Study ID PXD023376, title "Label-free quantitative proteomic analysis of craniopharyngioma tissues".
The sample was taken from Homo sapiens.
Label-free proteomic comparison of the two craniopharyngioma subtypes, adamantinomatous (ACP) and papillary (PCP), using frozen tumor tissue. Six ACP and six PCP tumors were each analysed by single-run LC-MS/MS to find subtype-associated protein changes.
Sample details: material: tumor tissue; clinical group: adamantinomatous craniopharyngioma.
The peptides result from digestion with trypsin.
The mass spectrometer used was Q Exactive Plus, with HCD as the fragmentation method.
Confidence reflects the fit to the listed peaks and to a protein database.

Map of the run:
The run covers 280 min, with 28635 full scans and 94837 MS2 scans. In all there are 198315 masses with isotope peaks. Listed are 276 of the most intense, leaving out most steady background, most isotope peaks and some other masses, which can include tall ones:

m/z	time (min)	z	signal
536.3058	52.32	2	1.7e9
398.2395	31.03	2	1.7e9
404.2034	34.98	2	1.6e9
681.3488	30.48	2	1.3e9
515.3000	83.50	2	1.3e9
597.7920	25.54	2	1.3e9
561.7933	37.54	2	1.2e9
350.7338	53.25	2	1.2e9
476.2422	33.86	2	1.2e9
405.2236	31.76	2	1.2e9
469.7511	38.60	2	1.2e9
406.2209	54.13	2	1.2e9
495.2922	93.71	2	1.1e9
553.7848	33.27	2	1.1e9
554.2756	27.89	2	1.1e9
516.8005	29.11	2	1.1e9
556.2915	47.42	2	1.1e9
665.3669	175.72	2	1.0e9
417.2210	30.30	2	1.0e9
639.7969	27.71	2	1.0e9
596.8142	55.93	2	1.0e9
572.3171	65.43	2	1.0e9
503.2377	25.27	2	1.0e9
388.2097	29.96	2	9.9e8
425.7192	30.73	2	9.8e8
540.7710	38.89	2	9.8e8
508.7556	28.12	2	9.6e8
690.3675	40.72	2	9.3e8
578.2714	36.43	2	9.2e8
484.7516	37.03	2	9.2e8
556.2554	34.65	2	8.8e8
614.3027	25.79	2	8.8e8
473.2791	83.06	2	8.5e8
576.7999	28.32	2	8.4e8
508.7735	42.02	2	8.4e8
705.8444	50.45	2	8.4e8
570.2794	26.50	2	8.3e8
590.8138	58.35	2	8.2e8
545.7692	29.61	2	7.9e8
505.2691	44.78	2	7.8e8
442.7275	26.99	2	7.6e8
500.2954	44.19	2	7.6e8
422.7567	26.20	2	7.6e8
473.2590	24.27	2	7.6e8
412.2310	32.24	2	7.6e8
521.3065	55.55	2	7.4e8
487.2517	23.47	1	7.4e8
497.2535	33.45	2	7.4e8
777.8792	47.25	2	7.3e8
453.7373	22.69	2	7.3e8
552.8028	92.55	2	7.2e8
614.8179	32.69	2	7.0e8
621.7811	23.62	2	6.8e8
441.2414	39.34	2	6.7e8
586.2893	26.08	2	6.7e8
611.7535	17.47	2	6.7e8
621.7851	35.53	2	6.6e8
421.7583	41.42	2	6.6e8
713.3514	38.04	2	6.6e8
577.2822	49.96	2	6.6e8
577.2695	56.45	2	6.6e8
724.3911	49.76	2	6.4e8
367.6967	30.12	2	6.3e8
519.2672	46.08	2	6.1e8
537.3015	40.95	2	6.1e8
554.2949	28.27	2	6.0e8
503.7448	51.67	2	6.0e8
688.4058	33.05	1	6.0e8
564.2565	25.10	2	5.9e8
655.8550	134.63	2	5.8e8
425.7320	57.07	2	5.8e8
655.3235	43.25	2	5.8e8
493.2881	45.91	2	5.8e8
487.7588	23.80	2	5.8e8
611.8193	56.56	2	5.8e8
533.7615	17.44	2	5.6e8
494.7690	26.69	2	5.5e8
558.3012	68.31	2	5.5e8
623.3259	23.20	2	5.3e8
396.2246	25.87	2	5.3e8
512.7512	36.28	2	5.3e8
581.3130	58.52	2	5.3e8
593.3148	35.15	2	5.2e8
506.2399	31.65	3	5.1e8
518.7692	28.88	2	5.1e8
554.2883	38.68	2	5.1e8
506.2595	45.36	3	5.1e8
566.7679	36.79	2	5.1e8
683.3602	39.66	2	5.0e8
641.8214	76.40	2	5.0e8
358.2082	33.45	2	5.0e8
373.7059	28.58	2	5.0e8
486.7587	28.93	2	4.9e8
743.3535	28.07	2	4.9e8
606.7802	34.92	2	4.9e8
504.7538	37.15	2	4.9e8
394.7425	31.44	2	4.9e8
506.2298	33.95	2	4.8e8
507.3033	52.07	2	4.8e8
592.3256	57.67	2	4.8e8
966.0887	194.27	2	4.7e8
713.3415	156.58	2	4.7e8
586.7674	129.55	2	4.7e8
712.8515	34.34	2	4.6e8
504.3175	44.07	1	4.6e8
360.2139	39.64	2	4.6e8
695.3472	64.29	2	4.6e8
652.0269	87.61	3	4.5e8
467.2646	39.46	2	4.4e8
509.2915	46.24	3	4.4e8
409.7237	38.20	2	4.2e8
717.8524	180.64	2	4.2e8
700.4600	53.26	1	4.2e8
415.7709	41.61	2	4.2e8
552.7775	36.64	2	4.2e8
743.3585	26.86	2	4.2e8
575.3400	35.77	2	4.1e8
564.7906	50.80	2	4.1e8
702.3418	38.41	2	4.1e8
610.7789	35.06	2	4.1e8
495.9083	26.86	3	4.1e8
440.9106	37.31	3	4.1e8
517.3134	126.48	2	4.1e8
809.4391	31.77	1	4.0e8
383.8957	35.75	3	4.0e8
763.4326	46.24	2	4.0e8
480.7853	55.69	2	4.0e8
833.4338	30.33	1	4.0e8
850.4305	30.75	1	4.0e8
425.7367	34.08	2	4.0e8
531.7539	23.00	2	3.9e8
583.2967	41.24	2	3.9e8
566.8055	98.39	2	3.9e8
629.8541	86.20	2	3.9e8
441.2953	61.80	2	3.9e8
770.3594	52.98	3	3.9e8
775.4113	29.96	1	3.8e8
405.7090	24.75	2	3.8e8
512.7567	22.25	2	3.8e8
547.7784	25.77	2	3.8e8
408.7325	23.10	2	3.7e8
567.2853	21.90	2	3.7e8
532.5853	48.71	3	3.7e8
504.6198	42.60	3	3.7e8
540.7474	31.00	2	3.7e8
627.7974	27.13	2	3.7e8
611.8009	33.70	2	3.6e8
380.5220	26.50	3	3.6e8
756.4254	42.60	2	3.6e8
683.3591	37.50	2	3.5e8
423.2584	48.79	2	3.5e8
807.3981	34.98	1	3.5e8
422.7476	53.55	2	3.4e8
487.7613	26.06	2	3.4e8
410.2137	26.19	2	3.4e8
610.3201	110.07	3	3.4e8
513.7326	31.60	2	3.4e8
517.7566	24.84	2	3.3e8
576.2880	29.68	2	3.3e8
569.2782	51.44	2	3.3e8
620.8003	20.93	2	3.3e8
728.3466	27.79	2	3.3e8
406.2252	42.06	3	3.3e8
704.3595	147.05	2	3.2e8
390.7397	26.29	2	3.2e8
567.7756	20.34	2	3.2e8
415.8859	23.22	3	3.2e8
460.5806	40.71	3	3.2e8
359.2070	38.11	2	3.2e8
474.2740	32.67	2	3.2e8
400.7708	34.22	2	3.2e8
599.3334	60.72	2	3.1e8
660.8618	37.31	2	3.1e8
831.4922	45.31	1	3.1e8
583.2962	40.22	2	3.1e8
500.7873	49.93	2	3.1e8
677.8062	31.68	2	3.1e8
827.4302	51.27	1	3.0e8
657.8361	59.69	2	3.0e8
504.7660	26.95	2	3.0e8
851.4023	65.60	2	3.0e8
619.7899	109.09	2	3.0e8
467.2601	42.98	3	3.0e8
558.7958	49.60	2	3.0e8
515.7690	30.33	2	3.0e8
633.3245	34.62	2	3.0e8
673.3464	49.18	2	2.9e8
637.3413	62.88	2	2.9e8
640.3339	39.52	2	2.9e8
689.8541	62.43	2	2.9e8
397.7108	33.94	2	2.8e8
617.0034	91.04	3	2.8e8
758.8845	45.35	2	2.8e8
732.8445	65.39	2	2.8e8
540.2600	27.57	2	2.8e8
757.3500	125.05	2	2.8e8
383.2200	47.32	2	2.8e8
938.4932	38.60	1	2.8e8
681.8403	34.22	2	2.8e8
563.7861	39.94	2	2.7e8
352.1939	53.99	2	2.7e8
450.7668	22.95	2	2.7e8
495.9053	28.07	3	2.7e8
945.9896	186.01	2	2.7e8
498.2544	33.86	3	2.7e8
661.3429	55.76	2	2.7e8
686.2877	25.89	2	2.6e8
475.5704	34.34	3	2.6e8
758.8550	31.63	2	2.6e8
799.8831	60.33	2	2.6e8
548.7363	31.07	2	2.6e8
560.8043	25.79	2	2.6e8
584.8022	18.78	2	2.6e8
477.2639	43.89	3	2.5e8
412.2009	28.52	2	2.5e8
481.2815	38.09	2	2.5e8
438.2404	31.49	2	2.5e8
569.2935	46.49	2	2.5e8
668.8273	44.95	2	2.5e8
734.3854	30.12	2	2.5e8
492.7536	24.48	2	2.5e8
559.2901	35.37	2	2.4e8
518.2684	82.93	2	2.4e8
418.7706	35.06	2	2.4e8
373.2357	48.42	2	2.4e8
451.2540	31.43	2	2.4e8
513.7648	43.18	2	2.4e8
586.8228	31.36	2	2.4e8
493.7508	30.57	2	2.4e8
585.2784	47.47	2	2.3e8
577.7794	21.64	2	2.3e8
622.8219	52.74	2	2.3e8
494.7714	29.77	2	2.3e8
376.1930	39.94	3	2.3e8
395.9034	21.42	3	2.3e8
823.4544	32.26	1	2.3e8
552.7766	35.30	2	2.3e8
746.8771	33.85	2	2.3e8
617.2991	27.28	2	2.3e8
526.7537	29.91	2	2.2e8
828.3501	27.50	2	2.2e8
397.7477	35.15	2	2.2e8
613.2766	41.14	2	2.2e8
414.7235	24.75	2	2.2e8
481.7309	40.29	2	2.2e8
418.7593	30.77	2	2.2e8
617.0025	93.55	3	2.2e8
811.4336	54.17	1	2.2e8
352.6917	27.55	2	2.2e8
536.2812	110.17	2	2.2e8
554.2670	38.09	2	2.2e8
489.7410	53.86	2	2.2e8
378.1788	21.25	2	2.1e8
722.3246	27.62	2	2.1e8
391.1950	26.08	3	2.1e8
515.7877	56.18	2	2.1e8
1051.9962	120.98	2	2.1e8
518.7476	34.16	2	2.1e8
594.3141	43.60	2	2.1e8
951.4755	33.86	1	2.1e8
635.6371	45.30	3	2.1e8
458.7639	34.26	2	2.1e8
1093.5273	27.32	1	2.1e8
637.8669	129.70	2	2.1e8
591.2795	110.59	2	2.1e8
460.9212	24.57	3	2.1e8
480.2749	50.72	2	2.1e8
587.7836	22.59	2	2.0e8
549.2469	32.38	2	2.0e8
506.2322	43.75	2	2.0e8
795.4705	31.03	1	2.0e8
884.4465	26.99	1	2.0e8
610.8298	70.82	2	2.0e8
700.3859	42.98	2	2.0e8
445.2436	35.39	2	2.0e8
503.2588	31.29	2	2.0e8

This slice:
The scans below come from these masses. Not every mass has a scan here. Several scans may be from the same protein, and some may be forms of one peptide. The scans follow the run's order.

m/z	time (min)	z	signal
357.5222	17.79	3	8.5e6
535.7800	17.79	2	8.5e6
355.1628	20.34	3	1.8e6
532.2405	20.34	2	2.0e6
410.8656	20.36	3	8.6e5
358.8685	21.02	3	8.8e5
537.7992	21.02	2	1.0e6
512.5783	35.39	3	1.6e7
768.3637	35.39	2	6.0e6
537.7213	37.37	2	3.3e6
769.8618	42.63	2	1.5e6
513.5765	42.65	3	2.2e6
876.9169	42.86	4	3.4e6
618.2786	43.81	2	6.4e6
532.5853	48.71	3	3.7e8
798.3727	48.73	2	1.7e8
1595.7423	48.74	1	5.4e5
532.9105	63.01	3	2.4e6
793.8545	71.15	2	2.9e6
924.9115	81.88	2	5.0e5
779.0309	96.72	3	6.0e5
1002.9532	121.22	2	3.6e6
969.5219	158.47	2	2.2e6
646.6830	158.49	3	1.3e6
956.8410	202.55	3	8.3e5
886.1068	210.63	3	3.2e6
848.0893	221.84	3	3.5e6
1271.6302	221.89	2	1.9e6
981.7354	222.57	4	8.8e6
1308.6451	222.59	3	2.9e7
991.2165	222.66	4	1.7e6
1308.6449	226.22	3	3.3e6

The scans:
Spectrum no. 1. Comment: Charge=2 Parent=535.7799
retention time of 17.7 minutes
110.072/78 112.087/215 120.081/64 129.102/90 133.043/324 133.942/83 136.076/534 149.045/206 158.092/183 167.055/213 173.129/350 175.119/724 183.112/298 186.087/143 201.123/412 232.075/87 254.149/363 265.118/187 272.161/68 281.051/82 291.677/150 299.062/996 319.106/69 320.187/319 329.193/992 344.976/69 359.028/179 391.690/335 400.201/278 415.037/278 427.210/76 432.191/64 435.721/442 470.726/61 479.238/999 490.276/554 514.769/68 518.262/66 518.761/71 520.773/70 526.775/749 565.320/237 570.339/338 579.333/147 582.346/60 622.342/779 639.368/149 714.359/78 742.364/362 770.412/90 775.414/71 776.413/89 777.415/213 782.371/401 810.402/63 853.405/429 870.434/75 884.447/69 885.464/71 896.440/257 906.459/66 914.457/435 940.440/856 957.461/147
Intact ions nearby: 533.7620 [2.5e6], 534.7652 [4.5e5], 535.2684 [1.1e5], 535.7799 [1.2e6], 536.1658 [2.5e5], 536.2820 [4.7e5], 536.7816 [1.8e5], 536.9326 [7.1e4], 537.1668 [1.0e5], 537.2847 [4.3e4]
Explained peaks: y1 (175.119) | y3 (329.193) | y5 (582.346) | y5++ (291.677) | y6 (639.368) | y6++ (320.187) | y7++ (400.201) | y8 (870.434) | y8++ (435.721) | y9 (957.461) | y9++ (479.238) | b2 (201.123) | b3 (272.161) | b4 (432.191) | b7 (742.364) | b9 (896.440) | y1-NH3 (158.092) | y5-NH3 (565.320) | y6-NH3 (622.342) | y7-NH3 (782.371) | y7-NH3++ (391.690) | y8-NH3 (853.405) | y8-NH3++ (427.210) | y9-NH3 (940.440) | y9-NH3++ (470.726) | b2-H2O (183.112) | b3-H2O (254.149) | a2 (173.129) | p-H2O++ (526.775) | int(AC(cam)) (232.075) | int(SAC(cam)) (319.106) | Imm-R-NH3 (112.087) | Imm-C(cam) (133.043)
Best match: ISAC(cam)GPRPGR
Estimated probability: 99%
Close rivals: none found
Protein: Keratin, type II cuticular Hb6 (KRT86, O43790) (or a close relative)

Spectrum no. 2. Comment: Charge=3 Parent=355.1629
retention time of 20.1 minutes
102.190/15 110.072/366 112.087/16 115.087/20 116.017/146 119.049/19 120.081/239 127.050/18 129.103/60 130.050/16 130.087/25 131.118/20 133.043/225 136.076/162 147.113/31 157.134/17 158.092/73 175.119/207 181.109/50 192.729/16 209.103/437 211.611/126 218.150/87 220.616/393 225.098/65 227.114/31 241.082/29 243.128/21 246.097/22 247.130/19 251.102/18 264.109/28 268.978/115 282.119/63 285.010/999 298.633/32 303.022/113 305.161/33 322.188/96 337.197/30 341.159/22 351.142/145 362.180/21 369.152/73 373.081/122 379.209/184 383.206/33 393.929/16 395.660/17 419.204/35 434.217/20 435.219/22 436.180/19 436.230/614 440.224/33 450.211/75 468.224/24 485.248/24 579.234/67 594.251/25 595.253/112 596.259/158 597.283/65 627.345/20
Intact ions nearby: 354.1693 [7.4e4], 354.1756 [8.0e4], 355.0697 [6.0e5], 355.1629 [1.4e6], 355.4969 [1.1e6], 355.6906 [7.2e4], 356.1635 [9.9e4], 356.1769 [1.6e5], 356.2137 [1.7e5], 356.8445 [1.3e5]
Explained peaks: y1 (175.119) | y2 (322.188) | y3 (379.209) | y4 (436.230) | y5 (596.259) | y5++ (298.633) | b3 (282.119) | b4 (369.152) | b5 (468.224) | y1-NH3 (158.092) | y2-NH3 (305.161) | y3-NH3 (362.180) | y4-NH3 (419.204) | y5-NH3 (579.234) | b2-H2O (127.050) | b3-H2O (264.109) | b4-H2O (351.142) | b5-H2O (450.211) | b9-H2O++ (436.180) | a4 (341.159) | a5 (440.224) | Imm-H (110.072) | Imm-R-NH3 (112.087) | Imm-F (120.081) | Imm-C(cam) (133.043)
Best match: GSHSVC(cam)GGFR
Estimated probability: 99%
Close rivals: none found
Protein: Keratin, type II cuticular Hb6 (KRT86, O43790) (or a close relative)

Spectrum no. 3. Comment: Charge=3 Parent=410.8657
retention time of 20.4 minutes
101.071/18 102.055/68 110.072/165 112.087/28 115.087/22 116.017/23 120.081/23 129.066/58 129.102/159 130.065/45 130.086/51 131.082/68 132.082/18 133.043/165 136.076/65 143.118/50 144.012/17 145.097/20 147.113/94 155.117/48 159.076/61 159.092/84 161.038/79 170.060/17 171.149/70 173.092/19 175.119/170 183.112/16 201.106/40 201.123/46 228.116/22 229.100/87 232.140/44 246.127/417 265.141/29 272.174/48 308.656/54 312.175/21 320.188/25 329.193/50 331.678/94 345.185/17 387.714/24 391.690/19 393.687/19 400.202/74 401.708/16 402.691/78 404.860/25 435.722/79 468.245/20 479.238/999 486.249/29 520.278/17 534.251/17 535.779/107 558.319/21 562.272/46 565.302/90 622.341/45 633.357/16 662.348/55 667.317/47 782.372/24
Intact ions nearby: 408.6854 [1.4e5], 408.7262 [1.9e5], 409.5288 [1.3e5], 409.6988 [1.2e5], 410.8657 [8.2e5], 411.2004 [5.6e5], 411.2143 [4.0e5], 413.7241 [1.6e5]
Relative to scan 1, the neutral mass is about 160.03 Da heavier. Shared peaks include that scan's y1, y3, y6++, y7++, y8++ and y9++.
Explained peaks: y1 (175.119) | y2 (232.140) | y3 (329.193) | y6++ (320.188) | y7++ (400.202) | y8++ (435.722) | y9++ (479.238) | y10++ (535.779) | y6-NH3 (622.341) | y7-NH3 (782.372) | y7-NH3++ (391.690) | a1 (133.043) | a2 (246.127) | p-H2O+++ (404.860) | int(SA-CO) (131.082) | int(SA) (159.076) | int(IS-H2O) (183.112) | int(IS) (201.123) | Imm-R-NH3 (112.087)
Best match: C(cam)ISAC(cam)GPRPGR
Estimated probability: 99%
Close rivals: none found
Protein: Keratin, type II cuticular Hb6 (KRT86, O43790) (or a close relative)

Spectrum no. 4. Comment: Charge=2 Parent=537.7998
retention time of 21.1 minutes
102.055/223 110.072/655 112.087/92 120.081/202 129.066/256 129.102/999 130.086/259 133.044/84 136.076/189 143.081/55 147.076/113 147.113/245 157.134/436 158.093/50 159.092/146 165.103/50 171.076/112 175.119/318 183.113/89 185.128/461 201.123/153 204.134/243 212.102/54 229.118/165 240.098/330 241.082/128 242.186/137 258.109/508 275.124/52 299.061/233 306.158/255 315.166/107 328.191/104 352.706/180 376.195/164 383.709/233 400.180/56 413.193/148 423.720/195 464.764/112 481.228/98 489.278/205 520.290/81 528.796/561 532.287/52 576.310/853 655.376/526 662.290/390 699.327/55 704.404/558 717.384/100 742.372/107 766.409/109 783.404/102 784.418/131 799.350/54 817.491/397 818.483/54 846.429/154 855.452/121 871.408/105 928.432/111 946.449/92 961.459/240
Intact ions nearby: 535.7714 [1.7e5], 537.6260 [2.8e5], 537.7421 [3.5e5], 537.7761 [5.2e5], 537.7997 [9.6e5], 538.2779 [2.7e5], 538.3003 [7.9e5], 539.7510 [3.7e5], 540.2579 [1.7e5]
Explained peaks: y1 (175.119) | y3 (376.195) | y4 (489.278) | y5 (576.310) | y6 (704.404) | y6++ (352.706) | y7 (817.491) | b2 (258.109) | y1-NH3 (158.093) | y8-NH3++ (464.764) | b2-H2O (240.098) | b2-NH3 (241.082) | a1 (102.055) | p-H2O++ (528.796) | int(SLN) (315.166) | Imm-R-NH3 (112.087)
Best match: EQIKSLNSR
Estimated probability: 99%
Close rivals: none found
Protein: Keratin, type II cuticular Hb6 (KRT86, O43790) (or a close relative)

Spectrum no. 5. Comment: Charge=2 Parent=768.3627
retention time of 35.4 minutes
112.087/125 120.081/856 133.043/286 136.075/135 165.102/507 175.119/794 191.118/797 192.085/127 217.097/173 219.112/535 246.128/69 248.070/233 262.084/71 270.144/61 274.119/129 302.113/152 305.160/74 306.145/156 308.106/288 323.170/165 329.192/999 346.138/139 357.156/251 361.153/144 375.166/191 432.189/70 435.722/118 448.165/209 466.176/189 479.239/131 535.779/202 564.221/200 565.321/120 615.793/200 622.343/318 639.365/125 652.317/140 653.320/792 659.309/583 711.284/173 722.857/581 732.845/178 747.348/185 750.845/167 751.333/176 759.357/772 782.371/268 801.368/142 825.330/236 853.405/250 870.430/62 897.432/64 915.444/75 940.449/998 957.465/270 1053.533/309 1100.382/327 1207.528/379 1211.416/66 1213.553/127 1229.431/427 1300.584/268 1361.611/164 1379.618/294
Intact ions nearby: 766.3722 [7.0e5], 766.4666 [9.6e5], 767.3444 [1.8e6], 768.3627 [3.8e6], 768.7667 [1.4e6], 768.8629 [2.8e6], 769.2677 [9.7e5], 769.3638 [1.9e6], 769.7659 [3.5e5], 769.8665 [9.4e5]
Compared with scan 3, this peptide measures about 305.14 Da heavier. Recurring here: that scan's y1, y3, y8++, y9++ and y10++.
Explained peaks: y1 (175.119) | y3 (329.192) | y6 (639.365) | y8 (870.430) | y8++ (435.722) | y9 (957.465) | y9++ (479.239) | y10++ (535.779) | y11++ (615.793) | y12++ (659.309) | y13++ (732.845) | b2 (219.112) | b3 (306.145) | b4 (466.176) | b11 (1207.528) | b13 (1361.611) | y5-NH3 (565.321) | y6-NH3 (622.343) | y7-NH3 (782.371) | y8-NH3 (853.405) | y9-NH3 (940.449) | y10-NH3 (1053.533) | y11-NH3 (1213.553) | y12-NH3 (1300.584) | b4-H2O (448.165) | a2 (191.118) | p-H2O++ (759.357) | int(C(cam)I-CO) (246.128) | int(SC(cam)) (248.070) | int(C(cam)I) (274.119) | int(SC(cam)I) (361.153) | int(C(cam)ISA) (432.189) | Imm-R-NH3 (112.087) | Imm-F (120.081) | Imm-C(cam) (133.043)
Best match: AFSC(cam)ISAC(cam)GPRPGR
Estimated probability: 99%
Close rivals: none found
Protein: Keratin, type II cuticular Hb6 (KRT86, O43790) (or a close relative)
Apparently also in the isolation window: FC(cam)EC(cam)DNFNC(cam)DR, 2+, precursor 768.77. Ions: b2 (308.106) | y4 (564.221) | y5 (711.284) | y6 (825.330) | y8 (1100.382) | y9 (1229.431)

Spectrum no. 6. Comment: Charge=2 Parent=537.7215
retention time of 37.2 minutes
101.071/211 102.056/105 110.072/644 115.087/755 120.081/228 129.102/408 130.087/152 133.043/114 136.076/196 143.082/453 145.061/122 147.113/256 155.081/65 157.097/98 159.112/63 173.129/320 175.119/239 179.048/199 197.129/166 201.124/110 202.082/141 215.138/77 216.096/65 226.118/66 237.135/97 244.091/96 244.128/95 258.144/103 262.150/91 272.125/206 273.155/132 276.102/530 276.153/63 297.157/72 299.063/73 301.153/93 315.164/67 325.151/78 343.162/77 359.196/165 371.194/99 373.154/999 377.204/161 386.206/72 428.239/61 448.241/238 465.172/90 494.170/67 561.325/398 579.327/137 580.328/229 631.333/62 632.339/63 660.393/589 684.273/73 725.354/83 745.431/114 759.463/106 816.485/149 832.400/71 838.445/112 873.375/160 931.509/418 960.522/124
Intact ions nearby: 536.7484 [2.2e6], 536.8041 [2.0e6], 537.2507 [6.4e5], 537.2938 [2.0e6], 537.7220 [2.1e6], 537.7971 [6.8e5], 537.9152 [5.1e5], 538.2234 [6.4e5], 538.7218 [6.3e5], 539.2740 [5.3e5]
Explained peaks: y1 (179.048) | y2 (276.102) | y3 (373.154) | b2 (145.061) | b3 (202.082) | b4 (301.153) | b8-H2O (684.273) | a4 (273.155) | Imm-C(cam) (133.043)
Best match: SGGVC(cam)GPSPPC(cam)
Estimated probability: 99%
Close rivals: none found
Protein: Keratin, type II cuticular Hb6 (KRT86, O43790) (or a close relative)

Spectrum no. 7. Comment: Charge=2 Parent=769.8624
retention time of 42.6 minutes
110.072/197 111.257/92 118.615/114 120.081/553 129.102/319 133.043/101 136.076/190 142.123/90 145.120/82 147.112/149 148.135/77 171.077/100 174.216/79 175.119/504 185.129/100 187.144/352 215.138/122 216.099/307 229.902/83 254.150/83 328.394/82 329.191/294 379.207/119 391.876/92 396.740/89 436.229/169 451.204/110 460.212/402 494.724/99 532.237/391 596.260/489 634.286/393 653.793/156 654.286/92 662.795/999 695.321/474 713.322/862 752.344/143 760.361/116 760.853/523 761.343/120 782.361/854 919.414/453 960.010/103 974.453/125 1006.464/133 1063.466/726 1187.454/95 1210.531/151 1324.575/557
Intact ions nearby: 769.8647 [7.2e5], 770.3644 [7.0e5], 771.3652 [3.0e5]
Relative to scan 2, the neutral mass is about 475.24 Da heavier. The peaks in common include scan 2's y1, y3, y4 and y5.
Explained peaks: y1 (175.119) | y3 (379.207) | y4 (436.229) | y5 (596.260) | y6 (695.321) | y7 (782.361) | y8 (919.414) | y8++ (460.212) | y9 (1006.464) | y10 (1063.466) | y10++ (532.237) | y11 (1210.531) | y12++ (634.286) | y13 (1324.575) | y13++ (662.795) | y14++ (713.322) | b2 (215.138) | y8-H2O++ (451.204) | y9-H2O++ (494.724) | y13-H2O++ (653.793) | y13-NH3++ (654.286) | b3-H2O (254.150) | a2 (187.144) | p-H2O++ (760.853) | p-NH3++ (761.343) | int(TGG) (216.099) | Imm-H (110.072) | Imm-F (120.081) | Imm-C(cam) (133.043)
Best match: LTGGFGSHSVC(cam)GGFR
Estimated probability: 99%
Close rivals: none found
Protein: Keratin, type II cuticular Hb6 (KRT86, O43790) (or a close relative)

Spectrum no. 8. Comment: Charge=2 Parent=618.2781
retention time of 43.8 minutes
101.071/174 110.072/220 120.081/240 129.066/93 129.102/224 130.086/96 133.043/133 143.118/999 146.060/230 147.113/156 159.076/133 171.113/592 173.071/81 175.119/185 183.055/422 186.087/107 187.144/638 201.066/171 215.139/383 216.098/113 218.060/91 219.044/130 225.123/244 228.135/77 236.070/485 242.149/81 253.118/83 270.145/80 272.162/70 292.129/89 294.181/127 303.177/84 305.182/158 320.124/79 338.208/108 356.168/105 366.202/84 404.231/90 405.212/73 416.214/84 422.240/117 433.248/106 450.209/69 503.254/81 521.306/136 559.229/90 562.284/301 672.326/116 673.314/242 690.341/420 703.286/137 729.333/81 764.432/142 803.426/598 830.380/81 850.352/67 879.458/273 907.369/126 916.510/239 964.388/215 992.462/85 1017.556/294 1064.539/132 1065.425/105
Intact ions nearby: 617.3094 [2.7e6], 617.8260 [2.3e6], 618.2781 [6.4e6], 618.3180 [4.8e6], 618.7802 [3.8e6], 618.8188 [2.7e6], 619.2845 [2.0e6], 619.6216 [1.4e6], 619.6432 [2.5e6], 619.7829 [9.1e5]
Explained peaks: y2 (236.070) | y5 (559.229) | y7 (703.286) | y8 (850.352) | y9 (907.369) | y10 (964.388) | y11 (1065.425) | b2 (171.113) | b3 (272.162) | y2-H2O (218.060) | a2 (143.118) | int(TGG) (216.098) | int(FGS) (292.129) | Imm-H (110.072) | Imm-F (120.081) | Imm-C(cam) (133.043)
Best match: GLTGGFGSHSVC(cam)G
Estimated probability: 99%
Close rivals: none found
Protein: Keratin, type II cuticular Hb6 (KRT86, O43790) (or a close relative)

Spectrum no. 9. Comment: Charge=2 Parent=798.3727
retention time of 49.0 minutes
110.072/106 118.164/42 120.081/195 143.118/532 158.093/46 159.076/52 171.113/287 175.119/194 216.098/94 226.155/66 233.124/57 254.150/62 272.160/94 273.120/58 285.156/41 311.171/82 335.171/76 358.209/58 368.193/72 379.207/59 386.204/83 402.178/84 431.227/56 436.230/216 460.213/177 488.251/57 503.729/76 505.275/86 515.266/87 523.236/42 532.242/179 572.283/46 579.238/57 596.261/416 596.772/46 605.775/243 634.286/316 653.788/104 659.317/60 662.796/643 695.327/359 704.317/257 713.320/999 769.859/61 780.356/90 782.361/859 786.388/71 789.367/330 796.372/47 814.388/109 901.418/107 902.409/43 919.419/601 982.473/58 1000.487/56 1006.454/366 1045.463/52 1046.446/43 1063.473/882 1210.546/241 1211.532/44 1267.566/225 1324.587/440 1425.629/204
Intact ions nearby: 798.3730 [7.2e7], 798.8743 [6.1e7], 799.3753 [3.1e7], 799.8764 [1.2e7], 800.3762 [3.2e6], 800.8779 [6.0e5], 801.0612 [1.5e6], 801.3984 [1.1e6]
Against scan 7, the neutral mass is about 57.02 Da heavier. Shared peaks include scan 7's y9, y10, y10++, y11, y12++, y13, y13++ and y14++. Moved by the same mass: scan 7's b2 to 272.160 (b3 here).
Explained peaks: y1 (175.119) | y3 (379.207) | y4 (436.230) | y5 (596.261) | y6 (695.327) | y7 (782.361) | y8 (919.419) | y8++ (460.213) | y9 (1006.454) | y9++ (503.729) | y10 (1063.473) | y10++ (532.242) | y11 (1210.546) | y11++ (605.775) | y12 (1267.566) | y12++ (634.286) | y13 (1324.587) | y13++ (662.796) | y14 (1425.629) | y14++ (713.320) | y15++ (769.859) | b2 (171.113) | b3 (272.160) | b5 (386.204) | b9 (814.388) | b10 (901.418) | b11 (1000.487) | y1-NH3 (158.093) | y5-NH3 (579.238) | y10-H2O (1045.463) | y10-NH3 (1046.446) | y10-H2O++ (523.236) | y11-H2O++ (596.772) | y13-H2O++ (653.788) | y14-H2O++ (704.317) | b3-H2O (254.150) | b4-H2O (311.171) | b5-H2O (368.193) | b6-H2O (515.266) | b7-H2O (572.283) | b8-H2O (659.317) | b9-H2O (796.372) | b11-H2O (982.473) | a2 (143.118) | a5 (358.209) | a9 (786.388) | p-H2O++ (789.367) | int(TG) (159.076) | int(TGG) (216.098) | Imm-H (110.072) | Imm-F (120.081)
Best match: GLTGGFGSHSVC(cam)GGFR
Estimated probability: 99%
Close rivals: none found
Protein: Keratin, type II cuticular Hb6 (KRT86, O43790) (or a close relative)

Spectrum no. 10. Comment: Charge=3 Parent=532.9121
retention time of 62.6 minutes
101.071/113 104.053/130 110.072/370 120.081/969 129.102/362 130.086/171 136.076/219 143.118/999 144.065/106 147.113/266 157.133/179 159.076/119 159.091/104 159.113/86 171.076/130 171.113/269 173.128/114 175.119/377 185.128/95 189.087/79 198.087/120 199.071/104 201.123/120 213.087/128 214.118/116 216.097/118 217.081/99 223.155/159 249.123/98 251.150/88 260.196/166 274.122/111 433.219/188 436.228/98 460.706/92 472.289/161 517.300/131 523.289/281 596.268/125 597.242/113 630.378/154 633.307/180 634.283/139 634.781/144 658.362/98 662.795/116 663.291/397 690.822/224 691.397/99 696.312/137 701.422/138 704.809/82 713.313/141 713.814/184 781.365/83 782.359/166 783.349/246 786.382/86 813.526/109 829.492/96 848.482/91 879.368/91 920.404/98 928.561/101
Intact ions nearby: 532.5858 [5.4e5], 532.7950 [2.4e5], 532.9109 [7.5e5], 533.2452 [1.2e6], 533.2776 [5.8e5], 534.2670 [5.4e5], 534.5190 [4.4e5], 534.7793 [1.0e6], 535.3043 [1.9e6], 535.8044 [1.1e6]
Explained peaks: no assignments
Best match: no peptide assigned

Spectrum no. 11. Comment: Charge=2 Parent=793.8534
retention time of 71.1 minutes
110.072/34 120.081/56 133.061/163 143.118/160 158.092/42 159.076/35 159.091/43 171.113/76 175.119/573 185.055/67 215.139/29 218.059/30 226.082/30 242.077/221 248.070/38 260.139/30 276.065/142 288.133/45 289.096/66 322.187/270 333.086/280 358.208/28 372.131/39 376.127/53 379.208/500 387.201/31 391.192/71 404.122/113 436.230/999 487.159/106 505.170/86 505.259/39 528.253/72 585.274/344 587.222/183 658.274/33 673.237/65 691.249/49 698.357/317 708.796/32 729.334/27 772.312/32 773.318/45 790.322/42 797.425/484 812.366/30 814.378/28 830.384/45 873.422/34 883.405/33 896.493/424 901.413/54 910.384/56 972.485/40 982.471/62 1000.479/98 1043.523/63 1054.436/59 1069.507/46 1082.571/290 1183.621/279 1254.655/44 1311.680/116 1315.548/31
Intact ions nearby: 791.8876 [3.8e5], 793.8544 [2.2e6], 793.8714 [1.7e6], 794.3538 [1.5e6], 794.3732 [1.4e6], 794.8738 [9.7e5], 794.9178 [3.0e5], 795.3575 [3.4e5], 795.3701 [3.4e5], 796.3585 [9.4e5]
Against scan 9, the neutral mass is about 9.04 Da lighter. Recurring here: that scan's b2, b9, b10, b11, y1, y3 and y4. Shifted by that mass: that scan's y5 to 587.222, y7 to 773.318, y8 to 910.384, y10 to 1054.436, y13 to 1315.548.
Explained peaks: y1 (175.119) | y2 (322.187) | y3 (379.208) | y4 (436.230) | y5 (587.222) | y7 (773.318) | y8 (910.384) | y10 (1054.436) | y13 (1315.548) | y13++ (658.274) | y14++ (708.796) | b2 (171.113) | b9 (814.378) | b10 (901.413) | b11 (1000.479) | y1-NH3 (158.092) | b10-H2O (883.405) | b11-H2O (982.471) | a2 (143.118) | a10 (873.422) | a11 (972.485) | int(TG) (159.076) | int(LT) (215.139) | Imm-H (110.072) | Imm-F (120.081)
Best match: GLTGGFGSHSVC(triox)GGFR
Estimated probability: 90%
Close rivals: none found
Protein: Keratin, type II cuticular Hb6 (KRT86, O43790) (or a close relative)

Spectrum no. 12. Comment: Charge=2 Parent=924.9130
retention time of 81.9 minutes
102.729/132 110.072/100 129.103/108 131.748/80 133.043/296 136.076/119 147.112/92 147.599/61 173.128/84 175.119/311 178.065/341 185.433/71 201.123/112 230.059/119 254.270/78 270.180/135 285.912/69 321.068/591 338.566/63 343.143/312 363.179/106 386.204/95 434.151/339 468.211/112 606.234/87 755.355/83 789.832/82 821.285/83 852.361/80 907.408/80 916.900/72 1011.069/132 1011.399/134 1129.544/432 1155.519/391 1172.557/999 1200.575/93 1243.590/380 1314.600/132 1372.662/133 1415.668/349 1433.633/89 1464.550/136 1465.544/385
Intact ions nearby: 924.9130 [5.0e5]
Explained peaks: y1 (175.119) | y6 (755.355) | y9 (1172.557) | y10 (1243.590) | y11 (1314.600) | y12 (1415.668) | b2 (321.068) | b3 (434.151) | b5 (606.234) | y9-NH3 (1155.519) | a1 (133.043) | int(IS-CO) (173.128) | int(IS) (201.123) | Imm-Y (136.076)
Best match: C(cam)C(cam)ITAAPYR(cit)GISC(cam)YR
Estimated probability: 90%
Close rivals: none found
Protein: Keratin, type II cuticular Hb6 (KRT86, O43790) (or a close relative)

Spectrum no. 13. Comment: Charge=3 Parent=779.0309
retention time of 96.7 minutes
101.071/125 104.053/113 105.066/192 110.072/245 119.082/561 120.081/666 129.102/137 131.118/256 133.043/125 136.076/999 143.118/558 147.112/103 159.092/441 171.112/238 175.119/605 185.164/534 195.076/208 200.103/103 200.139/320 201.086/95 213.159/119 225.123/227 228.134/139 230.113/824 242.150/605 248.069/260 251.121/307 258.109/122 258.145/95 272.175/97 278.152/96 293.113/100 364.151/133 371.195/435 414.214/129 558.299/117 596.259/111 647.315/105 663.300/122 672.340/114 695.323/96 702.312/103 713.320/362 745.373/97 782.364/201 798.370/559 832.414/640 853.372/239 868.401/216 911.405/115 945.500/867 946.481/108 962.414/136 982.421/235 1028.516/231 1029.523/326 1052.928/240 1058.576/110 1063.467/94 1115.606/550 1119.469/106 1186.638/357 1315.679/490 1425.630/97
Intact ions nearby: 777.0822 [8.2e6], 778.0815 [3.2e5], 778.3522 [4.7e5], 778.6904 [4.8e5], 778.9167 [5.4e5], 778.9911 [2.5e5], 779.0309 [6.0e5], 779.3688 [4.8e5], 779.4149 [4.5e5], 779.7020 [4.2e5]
Explained peaks: y1 (175.119) | y5 (596.259) | y6 (695.323) | y7 (782.364) | y10 (1063.467) | y14 (1425.630) | y14++ (713.320) | y16++ (798.370) | b2 (171.112) | b3 (258.145) | a2 (143.118) | Imm-H (110.072) | Imm-F (120.081) | Imm-C(cam) (133.043) | Imm-Y (136.076)
Best match: GISC(cam)YRGLTGGFGSHSVC(cam)GGFR at M+3
Estimated probability: 90%
Close rivals: none found
Protein: Keratin, type II cuticular Hb6 (KRT86, O43790) (or a close relative)

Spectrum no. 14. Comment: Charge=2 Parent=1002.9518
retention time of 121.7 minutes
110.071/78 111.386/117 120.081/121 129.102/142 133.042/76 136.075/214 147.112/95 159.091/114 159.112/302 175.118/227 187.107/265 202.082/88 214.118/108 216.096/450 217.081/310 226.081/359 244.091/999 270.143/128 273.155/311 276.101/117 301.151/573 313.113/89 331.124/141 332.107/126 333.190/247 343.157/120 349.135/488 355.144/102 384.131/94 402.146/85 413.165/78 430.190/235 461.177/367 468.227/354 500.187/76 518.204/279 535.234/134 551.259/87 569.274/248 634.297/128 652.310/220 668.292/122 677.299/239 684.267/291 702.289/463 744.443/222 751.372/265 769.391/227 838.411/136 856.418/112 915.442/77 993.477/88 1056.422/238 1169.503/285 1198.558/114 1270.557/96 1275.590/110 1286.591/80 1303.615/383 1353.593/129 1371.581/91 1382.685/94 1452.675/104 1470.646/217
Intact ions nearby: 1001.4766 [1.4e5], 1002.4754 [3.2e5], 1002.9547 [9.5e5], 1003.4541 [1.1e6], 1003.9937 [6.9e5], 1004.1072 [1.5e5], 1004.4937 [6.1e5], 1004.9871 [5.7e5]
Against scan 6, this peptide measures about 930.46 Da heavier. Shared peaks include that scan's b3 and b4. Shifted by that mass: scan 6's y3 to 1303.615 (y12 here).
Explained peaks: y3 (349.135) | y5 (535.234) | y6 (634.297) | y12 (1303.615) | b3 (202.082) | b4 (301.151) | b5 (461.177) | b6 (518.204) | b8 (702.289) | b11 (1056.422) | b12 (1169.503) | b13 (1270.557) | b14 (1371.581) | b15 (1470.646) | y2-H2O (217.081) | y3-H2O (331.124) | y3-NH3 (332.107) | y4-H2O (430.190) | y12-NH3 (1286.591) | b6-H2O (500.187) | b8-H2O (684.267) | b14-H2O (1353.593) | b15-H2O (1452.675) | a4 (273.155) | int(VS-CO) (159.112) | int(VS) (187.107) | int(VN) (214.118) | int(NE-CO) (216.096) | int(NE-H2O) (226.081) | int(NE) (244.091) | int(VNE) (343.157) | int(PPC(cam)) (355.144) | int(C(cam)GPS) (402.146) | int(PPC(cam)I) (468.227) | int(PPC(cam)IT) (569.274) | int(PSPPC(cam)I) (652.310) | Imm-C(cam) (133.042)
Best match: SGGVC(cam)GPSPPC(cam)ITTVSVNES
Estimated probability: 99%
Close rivals: none found
Protein: Keratin, type II cuticular Hb6 (KRT86, O43790) (or a close relative)

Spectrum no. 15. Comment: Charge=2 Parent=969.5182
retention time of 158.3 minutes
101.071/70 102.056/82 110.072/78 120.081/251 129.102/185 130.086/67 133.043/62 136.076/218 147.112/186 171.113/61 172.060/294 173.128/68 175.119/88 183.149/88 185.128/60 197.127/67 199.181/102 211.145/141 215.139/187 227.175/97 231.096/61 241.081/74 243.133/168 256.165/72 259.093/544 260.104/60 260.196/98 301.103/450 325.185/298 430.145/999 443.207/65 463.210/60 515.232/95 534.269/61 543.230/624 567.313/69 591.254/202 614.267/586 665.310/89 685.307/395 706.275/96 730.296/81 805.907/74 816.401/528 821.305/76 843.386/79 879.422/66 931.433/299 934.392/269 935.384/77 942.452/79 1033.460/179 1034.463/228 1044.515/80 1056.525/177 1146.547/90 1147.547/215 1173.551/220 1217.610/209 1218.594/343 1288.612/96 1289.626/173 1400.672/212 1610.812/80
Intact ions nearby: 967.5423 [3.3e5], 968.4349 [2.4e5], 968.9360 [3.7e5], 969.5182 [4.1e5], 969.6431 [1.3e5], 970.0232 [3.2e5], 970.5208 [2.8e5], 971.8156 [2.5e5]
Explained peaks: y1 (147.112) | y4 (534.269) | y7 (816.401) | y8 (931.433) | y9 (1044.515) | y10 (1173.551) | y12 (1400.672) | y14 (1610.812) | y14++ (805.907) | b2 (227.175) | y1-H2O (129.102) | y1-NH3 (130.086) | a2 (199.181) | Imm-Q (101.071) | Imm-E (102.056) | Imm-C(cam) (133.043)
Best match: LLTPLNLEIDPNAQC(cam)VK
Estimated probability: 99%
Close rivals: none found
Protein: Keratin, type II cuticular Hb6 (KRT86, O43790) (or a close relative)

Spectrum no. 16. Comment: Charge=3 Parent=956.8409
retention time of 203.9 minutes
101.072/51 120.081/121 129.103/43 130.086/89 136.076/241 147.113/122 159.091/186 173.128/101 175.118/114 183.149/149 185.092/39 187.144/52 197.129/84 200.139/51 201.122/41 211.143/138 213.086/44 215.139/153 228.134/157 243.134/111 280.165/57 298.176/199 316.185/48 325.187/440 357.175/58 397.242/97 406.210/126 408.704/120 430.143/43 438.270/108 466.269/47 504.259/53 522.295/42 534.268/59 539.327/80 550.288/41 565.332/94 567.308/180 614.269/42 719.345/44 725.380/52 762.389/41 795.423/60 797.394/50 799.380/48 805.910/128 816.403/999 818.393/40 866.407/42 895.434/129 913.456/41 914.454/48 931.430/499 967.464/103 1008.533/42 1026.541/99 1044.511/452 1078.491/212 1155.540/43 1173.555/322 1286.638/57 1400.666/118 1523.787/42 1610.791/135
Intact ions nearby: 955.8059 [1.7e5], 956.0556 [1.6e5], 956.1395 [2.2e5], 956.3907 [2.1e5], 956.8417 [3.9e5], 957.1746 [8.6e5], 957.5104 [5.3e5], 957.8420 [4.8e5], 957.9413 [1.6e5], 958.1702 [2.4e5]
Relative to scan 15, the neutral mass is about 930.48 Da heavier. The peaks in common include that scan's y1, y4, y7, y8, y9, y10, y12 and y14++.
Explained peaks: y1 (147.113) | y3 (406.210) | y4 (534.268) | y6 (719.345) | y7 (816.403) | y7++ (408.704) | y8 (931.430) | y9 (1044.511) | y10 (1173.555) | y11 (1286.638) | y12 (1400.666) | y14++ (805.910) | b2 (215.139) | b3 (316.185) | y1-H2O (129.103) | y1-NH3 (130.086) | y7-NH3 (799.380) | y10-H2O (1155.540) | y14-NH3++ (797.394) | b2-H2O (197.129) | b3-H2O (298.176) | b4-H2O (397.242) | b9-H2O (913.456) | b10-H2O (1026.541) | a2 (187.144) | int(TV-CO) (173.128) | int(PL-CO) (183.149) | int(DP-CO) (185.092) | int(LN-CO) (200.139) | int(TV) (201.122) | int(PL) (211.143) | int(DP) (213.086) | int(LN) (228.134) | int(LE) (243.134) | int(PLN) (325.187) | int(NLE) (357.175) | int(PLNL) (438.270) | int(PLNLE) (567.308) | Imm-Q (101.072) | b9-H2O isotope (914.454)
Best match: ITTVSVNESLLTPLNLEIDPNAQC(cam)VK
Estimated probability: 99%
Close rivals: none found
Protein: Keratin, type II cuticular Hb6 (KRT86, O43790) (or a close relative)

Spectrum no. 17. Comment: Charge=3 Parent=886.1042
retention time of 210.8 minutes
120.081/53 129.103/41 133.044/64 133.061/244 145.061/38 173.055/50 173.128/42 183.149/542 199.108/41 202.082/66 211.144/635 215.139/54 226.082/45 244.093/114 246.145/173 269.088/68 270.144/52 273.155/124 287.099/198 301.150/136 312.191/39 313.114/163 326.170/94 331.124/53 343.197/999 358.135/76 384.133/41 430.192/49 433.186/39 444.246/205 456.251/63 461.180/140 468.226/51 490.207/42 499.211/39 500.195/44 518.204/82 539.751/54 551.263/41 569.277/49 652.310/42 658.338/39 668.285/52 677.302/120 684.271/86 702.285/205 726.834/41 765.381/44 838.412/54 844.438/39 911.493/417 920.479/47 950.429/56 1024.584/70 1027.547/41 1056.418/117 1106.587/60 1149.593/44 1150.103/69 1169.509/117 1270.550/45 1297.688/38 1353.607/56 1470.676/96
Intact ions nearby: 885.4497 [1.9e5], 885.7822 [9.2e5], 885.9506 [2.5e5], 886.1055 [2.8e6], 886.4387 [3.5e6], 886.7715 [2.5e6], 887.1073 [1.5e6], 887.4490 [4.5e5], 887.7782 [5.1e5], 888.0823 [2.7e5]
Against scan 14, this peptide measures about 651.40 Da heavier. Shared peaks include that scan's b4, b5, b6, b8, b11, b12, b13 and b15.
Explained peaks: y1 (133.061) | y2 (246.145) | y3 (343.197) | y4 (444.246) | b2 (145.061) | b3 (202.082) | b4 (301.150) | b5 (461.180) | b6 (518.204) | b8 (702.285) | b11 (1056.418) | b12 (1169.509) | b13 (1270.550) | b15 (1470.676) | y3-NH3 (326.170) | b6-H2O (500.195) | b8-H2O (684.271) | a4 (273.155) | a5 (433.186) | a6 (490.207) | int(PL-CO) (183.149) | int(TP) (199.108) | int(PL) (211.144) | int(IT) (215.139) | int(NE-H2O) (226.082) | int(NE) (244.093) | int(LTP) (312.191) | int(NES-H2O) (313.114) | int(NES) (331.124) | int(SVNE) (430.192) | int(PPC(cam)I) (468.226) | int(PPC(cam)IT) (569.277) | int(PSPPC(cam)I) (652.310) | Imm-C(cam) (133.044)
Best match: SGGVC(cam)GPSPPC(cam)ITTVSVNESLLTPLN
Estimated probability: 99%
Close rivals: none found
Protein: Keratin, type II cuticular Hb6 (KRT86, O43790) (or a close relative)

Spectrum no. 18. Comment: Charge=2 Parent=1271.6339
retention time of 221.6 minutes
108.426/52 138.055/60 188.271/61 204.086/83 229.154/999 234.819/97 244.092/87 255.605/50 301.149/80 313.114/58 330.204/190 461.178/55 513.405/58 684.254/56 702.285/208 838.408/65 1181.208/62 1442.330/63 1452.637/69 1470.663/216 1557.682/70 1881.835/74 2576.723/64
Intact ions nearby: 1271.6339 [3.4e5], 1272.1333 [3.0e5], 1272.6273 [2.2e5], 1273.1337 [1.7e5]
Compared with scan 17, the neutral mass is about 114.04 Da lighter. Recurring here: that scan's b4, b5, b8 and b15. Shifted by that mass: that scan's y3 to 229.154 (y2 here), y4 to 330.204 (y3 here).
Explained peaks: y2 (229.154) | y3 (330.204) | b4 (301.149) | b5 (461.178) | b8 (702.285) | b15 (1470.663) | b16 (1557.682) | b15-H2O (1452.637) | b19-H2O (1881.835) | int(NE) (244.092)
Best match: SGGVC(cam)GPSPPC(cam)ITTVSVNESLLTPL
Estimated probability: 90%
Close rivals: none found
Protein: Keratin, type II cuticular Hb6 (KRT86, O43790) (or a close relative)

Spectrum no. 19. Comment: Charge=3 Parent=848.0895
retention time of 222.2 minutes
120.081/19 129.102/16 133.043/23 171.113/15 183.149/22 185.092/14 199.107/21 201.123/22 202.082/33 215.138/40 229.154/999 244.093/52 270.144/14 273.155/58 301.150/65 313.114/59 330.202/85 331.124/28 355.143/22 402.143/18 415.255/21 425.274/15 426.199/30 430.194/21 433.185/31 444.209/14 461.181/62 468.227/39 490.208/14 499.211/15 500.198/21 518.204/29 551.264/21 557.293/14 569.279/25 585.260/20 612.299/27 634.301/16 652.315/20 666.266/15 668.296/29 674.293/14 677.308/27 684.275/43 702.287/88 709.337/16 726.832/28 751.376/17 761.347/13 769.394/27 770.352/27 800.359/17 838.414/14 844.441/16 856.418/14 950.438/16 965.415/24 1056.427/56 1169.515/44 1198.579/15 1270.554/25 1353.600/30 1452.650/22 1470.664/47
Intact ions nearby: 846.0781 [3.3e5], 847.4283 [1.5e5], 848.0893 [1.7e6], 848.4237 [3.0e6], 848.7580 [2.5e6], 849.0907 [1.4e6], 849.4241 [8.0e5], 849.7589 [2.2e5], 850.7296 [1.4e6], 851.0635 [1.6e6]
Same neutral mass as scan 18, at another charge. Recurring here: scan 18's b4, b5, b8, b15, y2 and y3.
Explained peaks: y2 (229.154) | y3 (330.202) | b3 (202.082) | b4 (301.150) | b5 (461.181) | b6 (518.204) | b8 (702.287) | b11 (1056.427) | b12 (1169.515) | b13 (1270.554) | b15 (1470.664) | y4-H2O (425.274) | b8-H2O (684.275) | b14-H2O (1353.600) | b15-H2O (1452.650) | a4 (273.155) | a5 (433.185) | a6 (490.208) | a8 (674.293) | int(TP-CO) (171.113) | int(PS) (185.092) | int(TP) (199.107) | int(TV) (201.123) | int(IT) (215.138) | int(NE) (244.093) | int(NES-H2O) (313.114) | int(NES) (331.124) | int(PPC(cam)) (355.143) | int(C(cam)GPS) (402.143) | int(ITTV) (415.255) | int(SVNE) (430.194) | int(NESL) (444.209) | int(PPC(cam)I) (468.227) | int(PSPPC(cam)I) (652.315) | Imm-C(cam) (133.043)
Best match: SGGVC(cam)GPSPPC(cam)ITTVSVNESLLTPL
Estimated probability: 90%
Close rivals: none found
Protein: Keratin, type II cuticular Hb6 (KRT86, O43790) (or a close relative)

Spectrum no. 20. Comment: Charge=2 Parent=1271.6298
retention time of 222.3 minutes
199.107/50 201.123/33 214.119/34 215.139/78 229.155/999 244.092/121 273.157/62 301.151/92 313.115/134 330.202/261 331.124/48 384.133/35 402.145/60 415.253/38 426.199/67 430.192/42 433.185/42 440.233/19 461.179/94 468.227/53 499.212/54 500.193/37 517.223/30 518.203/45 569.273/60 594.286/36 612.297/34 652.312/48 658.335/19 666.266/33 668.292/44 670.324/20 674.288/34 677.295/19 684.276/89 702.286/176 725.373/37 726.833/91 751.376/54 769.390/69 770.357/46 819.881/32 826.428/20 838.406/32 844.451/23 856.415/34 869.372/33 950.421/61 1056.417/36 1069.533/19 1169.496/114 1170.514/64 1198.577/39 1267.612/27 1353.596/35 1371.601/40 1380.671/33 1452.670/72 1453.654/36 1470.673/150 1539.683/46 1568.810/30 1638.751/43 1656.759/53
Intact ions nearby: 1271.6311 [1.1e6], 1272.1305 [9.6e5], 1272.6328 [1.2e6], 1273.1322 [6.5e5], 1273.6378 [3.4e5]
Same neutral mass as scan 19, at another charge and at about the same time. Recurring here: scan 19's b5, b6, b8, b11, b12, b15, y2 and y3.
Explained peaks: y2 (229.155) | y3 (330.202) | b4 (301.151) | b5 (461.179) | b6 (518.203) | b8 (702.286) | b11 (1056.417) | b12 (1169.496) | b14 (1371.601) | b15 (1470.673) | b17 (1656.759) | b6-H2O (500.193) | b8-H2O (684.276) | b14-H2O (1353.596) | b15-H2O (1452.670) | b16-H2O (1539.683) | b17-H2O (1638.751) | a4 (273.157) | a5 (433.185) | a8 (674.288) | int(TP) (199.107) | int(TV) (201.123) | int(VN) (214.119) | int(IT) (215.139) | int(NE) (244.092) | int(NES-H2O) (313.115) | int(NES) (331.124) | int(C(cam)GPS) (402.145) | int(ITTV) (415.253) | int(SVNE) (430.192) | int(PPC(cam)I) (468.227) | int(PPC(cam)IT) (569.273) | int(PSPPC(cam)I) (652.312) | int(PPC(cam)ITT) (670.324)
Best match: SGGVC(cam)GPSPPC(cam)ITTVSVNESLLTPL
Estimated probability: 90%
Close rivals: none found
Protein: Keratin, type II cuticular Hb6 (KRT86, O43790) (or a close relative)

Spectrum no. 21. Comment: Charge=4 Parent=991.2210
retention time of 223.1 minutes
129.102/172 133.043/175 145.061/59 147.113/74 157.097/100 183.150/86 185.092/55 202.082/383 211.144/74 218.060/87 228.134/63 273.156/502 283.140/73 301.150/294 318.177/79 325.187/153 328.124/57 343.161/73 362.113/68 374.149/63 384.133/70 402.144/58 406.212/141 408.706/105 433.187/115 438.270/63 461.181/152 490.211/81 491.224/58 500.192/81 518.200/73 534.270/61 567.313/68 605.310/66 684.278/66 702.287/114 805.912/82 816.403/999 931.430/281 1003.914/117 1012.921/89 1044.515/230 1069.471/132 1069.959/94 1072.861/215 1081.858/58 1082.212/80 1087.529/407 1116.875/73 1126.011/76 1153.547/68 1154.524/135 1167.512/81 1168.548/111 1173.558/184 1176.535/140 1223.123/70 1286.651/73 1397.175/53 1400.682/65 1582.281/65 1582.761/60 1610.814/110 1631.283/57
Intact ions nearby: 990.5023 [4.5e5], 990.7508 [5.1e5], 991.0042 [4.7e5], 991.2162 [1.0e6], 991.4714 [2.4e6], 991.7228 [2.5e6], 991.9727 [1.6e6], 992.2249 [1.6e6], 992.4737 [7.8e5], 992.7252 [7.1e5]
Against scan 16, this peptide measures about 1093.35 Da heavier. Shared peaks include that scan's y7, y7++, y8, y9, y10, y11, y12 and y14++.
Explained peaks: y1 (147.113) | y3 (406.212) | y4 (534.270) | y5 (605.310) | y7 (816.403) | y7++ (408.706) | y8 (931.430) | y9 (1044.515) | y10 (1173.558) | y11 (1286.651) | y12 (1400.682) | y14 (1610.814) | y14++ (805.912) | y20++ (1153.547) | y25++ (1397.175) | y28++ (1582.281) | b2 (145.061) | b3 (202.082) | b4 (301.150) | b5 (461.181) | b6 (518.200) | b8 (702.287) | y1-H2O (129.102) | y19-H2O++ (1087.529) | b4-H2O (283.140) | b6-H2O (500.192) | b8-H2O (684.278) | a4 (273.156) | a5 (433.187) | a6 (490.211) | int(GV) (157.097) | int(PL-CO) (183.150) | int(PS) (185.092) | int(PL) (211.144) | int(C(cam)G) (218.060) | int(LN) (228.134) | int(PLN) (325.187) | int(GGVC(cam)) (374.149) | int(C(cam)GPS) (402.144) | int(PLNL) (438.270) | int(PLNLE) (567.313) | Imm-C(cam) (133.043)
Best match: SGGVC(cam)GPSPPC(cam)ITTVSVNESLLTPLNLEIDPNAQC(cam)VK plus a calcium ion in place of two protons (+37.947 Da), site not determined
Estimated probability: 90%
Close rivals: none found
Protein: Keratin, type II cuticular Hb6 (KRT86, O43790) (or a close relative)

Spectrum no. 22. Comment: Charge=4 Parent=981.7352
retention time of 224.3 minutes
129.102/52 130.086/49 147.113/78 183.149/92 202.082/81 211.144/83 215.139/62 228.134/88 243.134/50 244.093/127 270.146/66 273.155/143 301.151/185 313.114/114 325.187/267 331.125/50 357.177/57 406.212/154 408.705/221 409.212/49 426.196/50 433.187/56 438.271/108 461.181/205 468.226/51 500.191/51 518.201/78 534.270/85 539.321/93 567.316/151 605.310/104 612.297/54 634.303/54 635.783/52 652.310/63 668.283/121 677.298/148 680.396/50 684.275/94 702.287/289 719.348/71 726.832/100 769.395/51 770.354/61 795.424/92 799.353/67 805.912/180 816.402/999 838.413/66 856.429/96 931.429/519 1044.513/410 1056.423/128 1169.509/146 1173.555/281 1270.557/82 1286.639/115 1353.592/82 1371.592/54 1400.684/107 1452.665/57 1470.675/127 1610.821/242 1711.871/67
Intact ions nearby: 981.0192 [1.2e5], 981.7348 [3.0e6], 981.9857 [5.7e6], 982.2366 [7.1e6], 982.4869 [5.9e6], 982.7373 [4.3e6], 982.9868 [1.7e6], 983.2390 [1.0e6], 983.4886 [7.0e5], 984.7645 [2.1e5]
Relative to scan 21, this peptide measures about 37.94 Da lighter. Shared peaks include scan 21's y7++, y8, y9, y10, y11, y12, y14 and y14++.
Explained peaks: y1 (147.113) | y3 (406.212) | y4 (534.270) | y5 (605.310) | y6 (719.348) | y7 (816.402) | y7++ (408.705) | y8 (931.429) | y9 (1044.513) | y10 (1173.555) | y11 (1286.639) | y12 (1400.684) | y14 (1610.821) | y14++ (805.912) | y15 (1711.871) | y15++ (856.429) | b3 (202.082) | b4 (301.151) | b5 (461.181) | b6 (518.201) | b8 (702.287) | b11 (1056.423) | b12 (1169.509) | b13 (1270.557) | b14 (1371.592) | b15 (1470.675) | y1-H2O (129.102) | y1-NH3 (130.086) | b6-H2O (500.191) | b8-H2O (684.275) | b14-H2O (1353.592) | b15-H2O (1452.665) | a4 (273.155) | a5 (433.187) | int(PL-CO) (183.149) | int(PL) (211.144) | int(IT) (215.139) | int(LN) (228.134) | int(LE) (243.134) | int(NE) (244.093) | int(NES-H2O) (313.114) | int(PLN) (325.187) | int(NES) (331.125) | int(NLE) (357.177) | int(PLNL) (438.271) | int(PPC(cam)I) (468.226) | int(PLNLE) (567.316) | int(PSPPC(cam)I) (652.310) | int(PLNLEI) (680.396)
Best match: SGGVC(cam)GPSPPC(cam)ITTVSVNESLLTPLNLEIDPNAQC(cam)VK
Estimated probability: 99%
Close rivals: none found
Protein: Keratin, type II cuticular Hb6 (KRT86, O43790) (or a close relative)

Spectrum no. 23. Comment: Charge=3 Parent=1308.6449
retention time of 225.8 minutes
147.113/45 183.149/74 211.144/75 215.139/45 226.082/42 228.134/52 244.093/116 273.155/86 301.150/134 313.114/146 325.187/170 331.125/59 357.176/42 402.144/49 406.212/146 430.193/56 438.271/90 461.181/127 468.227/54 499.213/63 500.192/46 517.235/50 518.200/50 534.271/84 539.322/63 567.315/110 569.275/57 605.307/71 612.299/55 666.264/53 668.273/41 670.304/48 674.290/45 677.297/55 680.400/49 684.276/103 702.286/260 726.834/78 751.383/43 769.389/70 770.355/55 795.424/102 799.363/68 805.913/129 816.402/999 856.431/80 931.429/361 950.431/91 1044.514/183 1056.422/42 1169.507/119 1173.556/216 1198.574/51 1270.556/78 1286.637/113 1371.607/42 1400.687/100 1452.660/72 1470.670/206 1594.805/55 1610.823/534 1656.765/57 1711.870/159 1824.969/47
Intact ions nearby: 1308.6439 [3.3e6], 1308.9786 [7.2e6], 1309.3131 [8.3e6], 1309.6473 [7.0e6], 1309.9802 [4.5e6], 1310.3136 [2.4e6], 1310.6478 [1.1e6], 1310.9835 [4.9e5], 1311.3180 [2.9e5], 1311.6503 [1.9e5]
Same neutral mass as scan 22, in a different charge state, but 2 min later. Shared peaks include that scan's y9, y10, y11, y12, y14, y14++, y15 and y15++.
Explained peaks: y1 (147.113) | y3 (406.212) | y4 (534.271) | y5 (605.307) | y7 (816.402) | y8 (931.429) | y9 (1044.514) | y10 (1173.556) | y11 (1286.637) | y12 (1400.687) | y14 (1610.823) | y14++ (805.913) | y15 (1711.870) | y15++ (856.431) | b4 (301.150) | b5 (461.181) | b6 (518.200) | b8 (702.286) | b11 (1056.422) | b12 (1169.507) | b13 (1270.556) | b14 (1371.607) | b15 (1470.670) | b17 (1656.765) | b6-H2O (500.192) | b8-H2O (684.276) | b15-H2O (1452.660) | a4 (273.155) | a8 (674.290) | int(PL-CO) (183.149) | int(PL) (211.144) | int(IT) (215.139) | int(NE-H2O) (226.082) | int(LN) (228.134) | int(NE) (244.093) | int(NES-H2O) (313.114) | int(PLN) (325.187) | int(NES) (331.125) | int(NLE) (357.176) | int(C(cam)GPS) (402.144) | int(SVNE) (430.193) | int(PLNL) (438.271) | int(PPC(cam)I) (468.227) | int(PLNLE) (567.315) | int(PPC(cam)IT) (569.275) | int(PLNLEI) (680.400)
Best match: SGGVC(cam)GPSPPC(cam)ITTVSVNESLLTPLNLEIDPNAQC(cam)VK
Estimated probability: 99%
Close rivals: none found
Protein: Keratin, type II cuticular Hb6 (KRT86, O43790) (or a close relative)

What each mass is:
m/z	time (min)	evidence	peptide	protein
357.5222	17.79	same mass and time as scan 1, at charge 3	ISAC(cam)GPRPGR	KRT86 (or a close relative)
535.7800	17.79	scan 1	ISAC(cam)GPRPGR	KRT86 (or a close relative)
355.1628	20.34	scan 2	GSHSVC(cam)GGFR	KRT86 (or a close relative)
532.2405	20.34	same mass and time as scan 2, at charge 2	GSHSVC(cam)GGFR	KRT86 (or a close relative)
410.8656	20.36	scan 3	C(cam)ISAC(cam)GPRPGR	KRT86 (or a close relative)
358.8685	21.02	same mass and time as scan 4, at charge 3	EQIKSLNSR	KRT86 (or a close relative)
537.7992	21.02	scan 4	EQIKSLNSR	KRT86 (or a close relative)
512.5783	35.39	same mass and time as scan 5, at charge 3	AFSC(cam)ISAC(cam)GPRPGR	KRT86 (or a close relative)
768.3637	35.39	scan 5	AFSC(cam)ISAC(cam)GPRPGR	KRT86 (or a close relative)
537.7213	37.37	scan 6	SGGVC(cam)GPSPPC(cam)	KRT86 (or a close relative)
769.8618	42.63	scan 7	LTGGFGSHSVC(cam)GGFR	KRT86 (or a close relative)
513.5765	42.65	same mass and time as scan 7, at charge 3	LTGGFGSHSVC(cam)GGFR	KRT86 (or a close relative)
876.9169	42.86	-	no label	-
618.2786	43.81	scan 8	GLTGGFGSHSVC(cam)G	KRT86 (or a close relative)
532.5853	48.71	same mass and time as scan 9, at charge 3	GLTGGFGSHSVC(cam)GGFR	KRT86 (or a close relative)
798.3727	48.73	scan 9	GLTGGFGSHSVC(cam)GGFR	KRT86 (or a close relative)
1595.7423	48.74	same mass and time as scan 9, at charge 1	GLTGGFGSHSVC(cam)GGFR	KRT86 (or a close relative)
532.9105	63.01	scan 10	no label	-
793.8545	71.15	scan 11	GLTGGFGSHSVC(triox)GGFR	KRT86 (or a close relative)
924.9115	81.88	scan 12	C(cam)C(cam)ITAAPYR(cit)GISC(cam)YR	KRT86 (or a close relative)
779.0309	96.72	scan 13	GISC(cam)YRGLTGGFGSHSVC(cam)GGFR at M+3	KRT86 (or a close relative)
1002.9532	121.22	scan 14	SGGVC(cam)GPSPPC(cam)ITTVSVNES	KRT86 (or a close relative)
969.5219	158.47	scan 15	LLTPLNLEIDPNAQC(cam)VK	KRT86 (or a close relative)
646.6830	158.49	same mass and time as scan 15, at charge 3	LLTPLNLEIDPNAQC(cam)VK	KRT86 (or a close relative)
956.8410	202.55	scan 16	ITTVSVNESLLTPLNLEIDPNAQC(cam)VK	KRT86 (or a close relative)
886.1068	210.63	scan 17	SGGVC(cam)GPSPPC(cam)ITTVSVNESLLTPLN	KRT86 (or a close relative)
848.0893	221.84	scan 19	SGGVC(cam)GPSPPC(cam)ITTVSVNESLLTPL	KRT86 (or a close relative)
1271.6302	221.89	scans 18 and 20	SGGVC(cam)GPSPPC(cam)ITTVSVNESLLTPL	KRT86 (or a close relative)
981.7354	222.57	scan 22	SGGVC(cam)GPSPPC(cam)ITTVSVNESLLTPLNLEIDPNAQC(cam)VK	KRT86 (or a close relative)
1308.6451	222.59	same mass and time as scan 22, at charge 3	SGGVC(cam)GPSPPC(cam)ITTVSVNESLLTPLNLEIDPNAQC(cam)VK	KRT86 (or a close relative)
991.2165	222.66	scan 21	SGGVC(cam)GPSPPC(cam)ITTVSVNESLLTPLNLEIDPNAQC(cam)VK, carrying a calcium ion in place of two protons (+37.947 Da) at an undetermined site	KRT86 (or a close relative)
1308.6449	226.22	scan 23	SGGVC(cam)GPSPPC(cam)ITTVSVNESLLTPLNLEIDPNAQC(cam)VK	KRT86 (or a close relative)

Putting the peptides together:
- Scans 1, 2, 3, 4, 5, 6, 7, 8, 9, 11, 12, 13, 14, 15, 16, 17, 18, 19, 20, 21, 22 and 23: 17 peptides of Keratin, type II cuticular Hb6 (KRT86, O43790). These scans cover residues 11-55, 67-103 and 108-116 of its 486 residues. Each could also come from a close relative.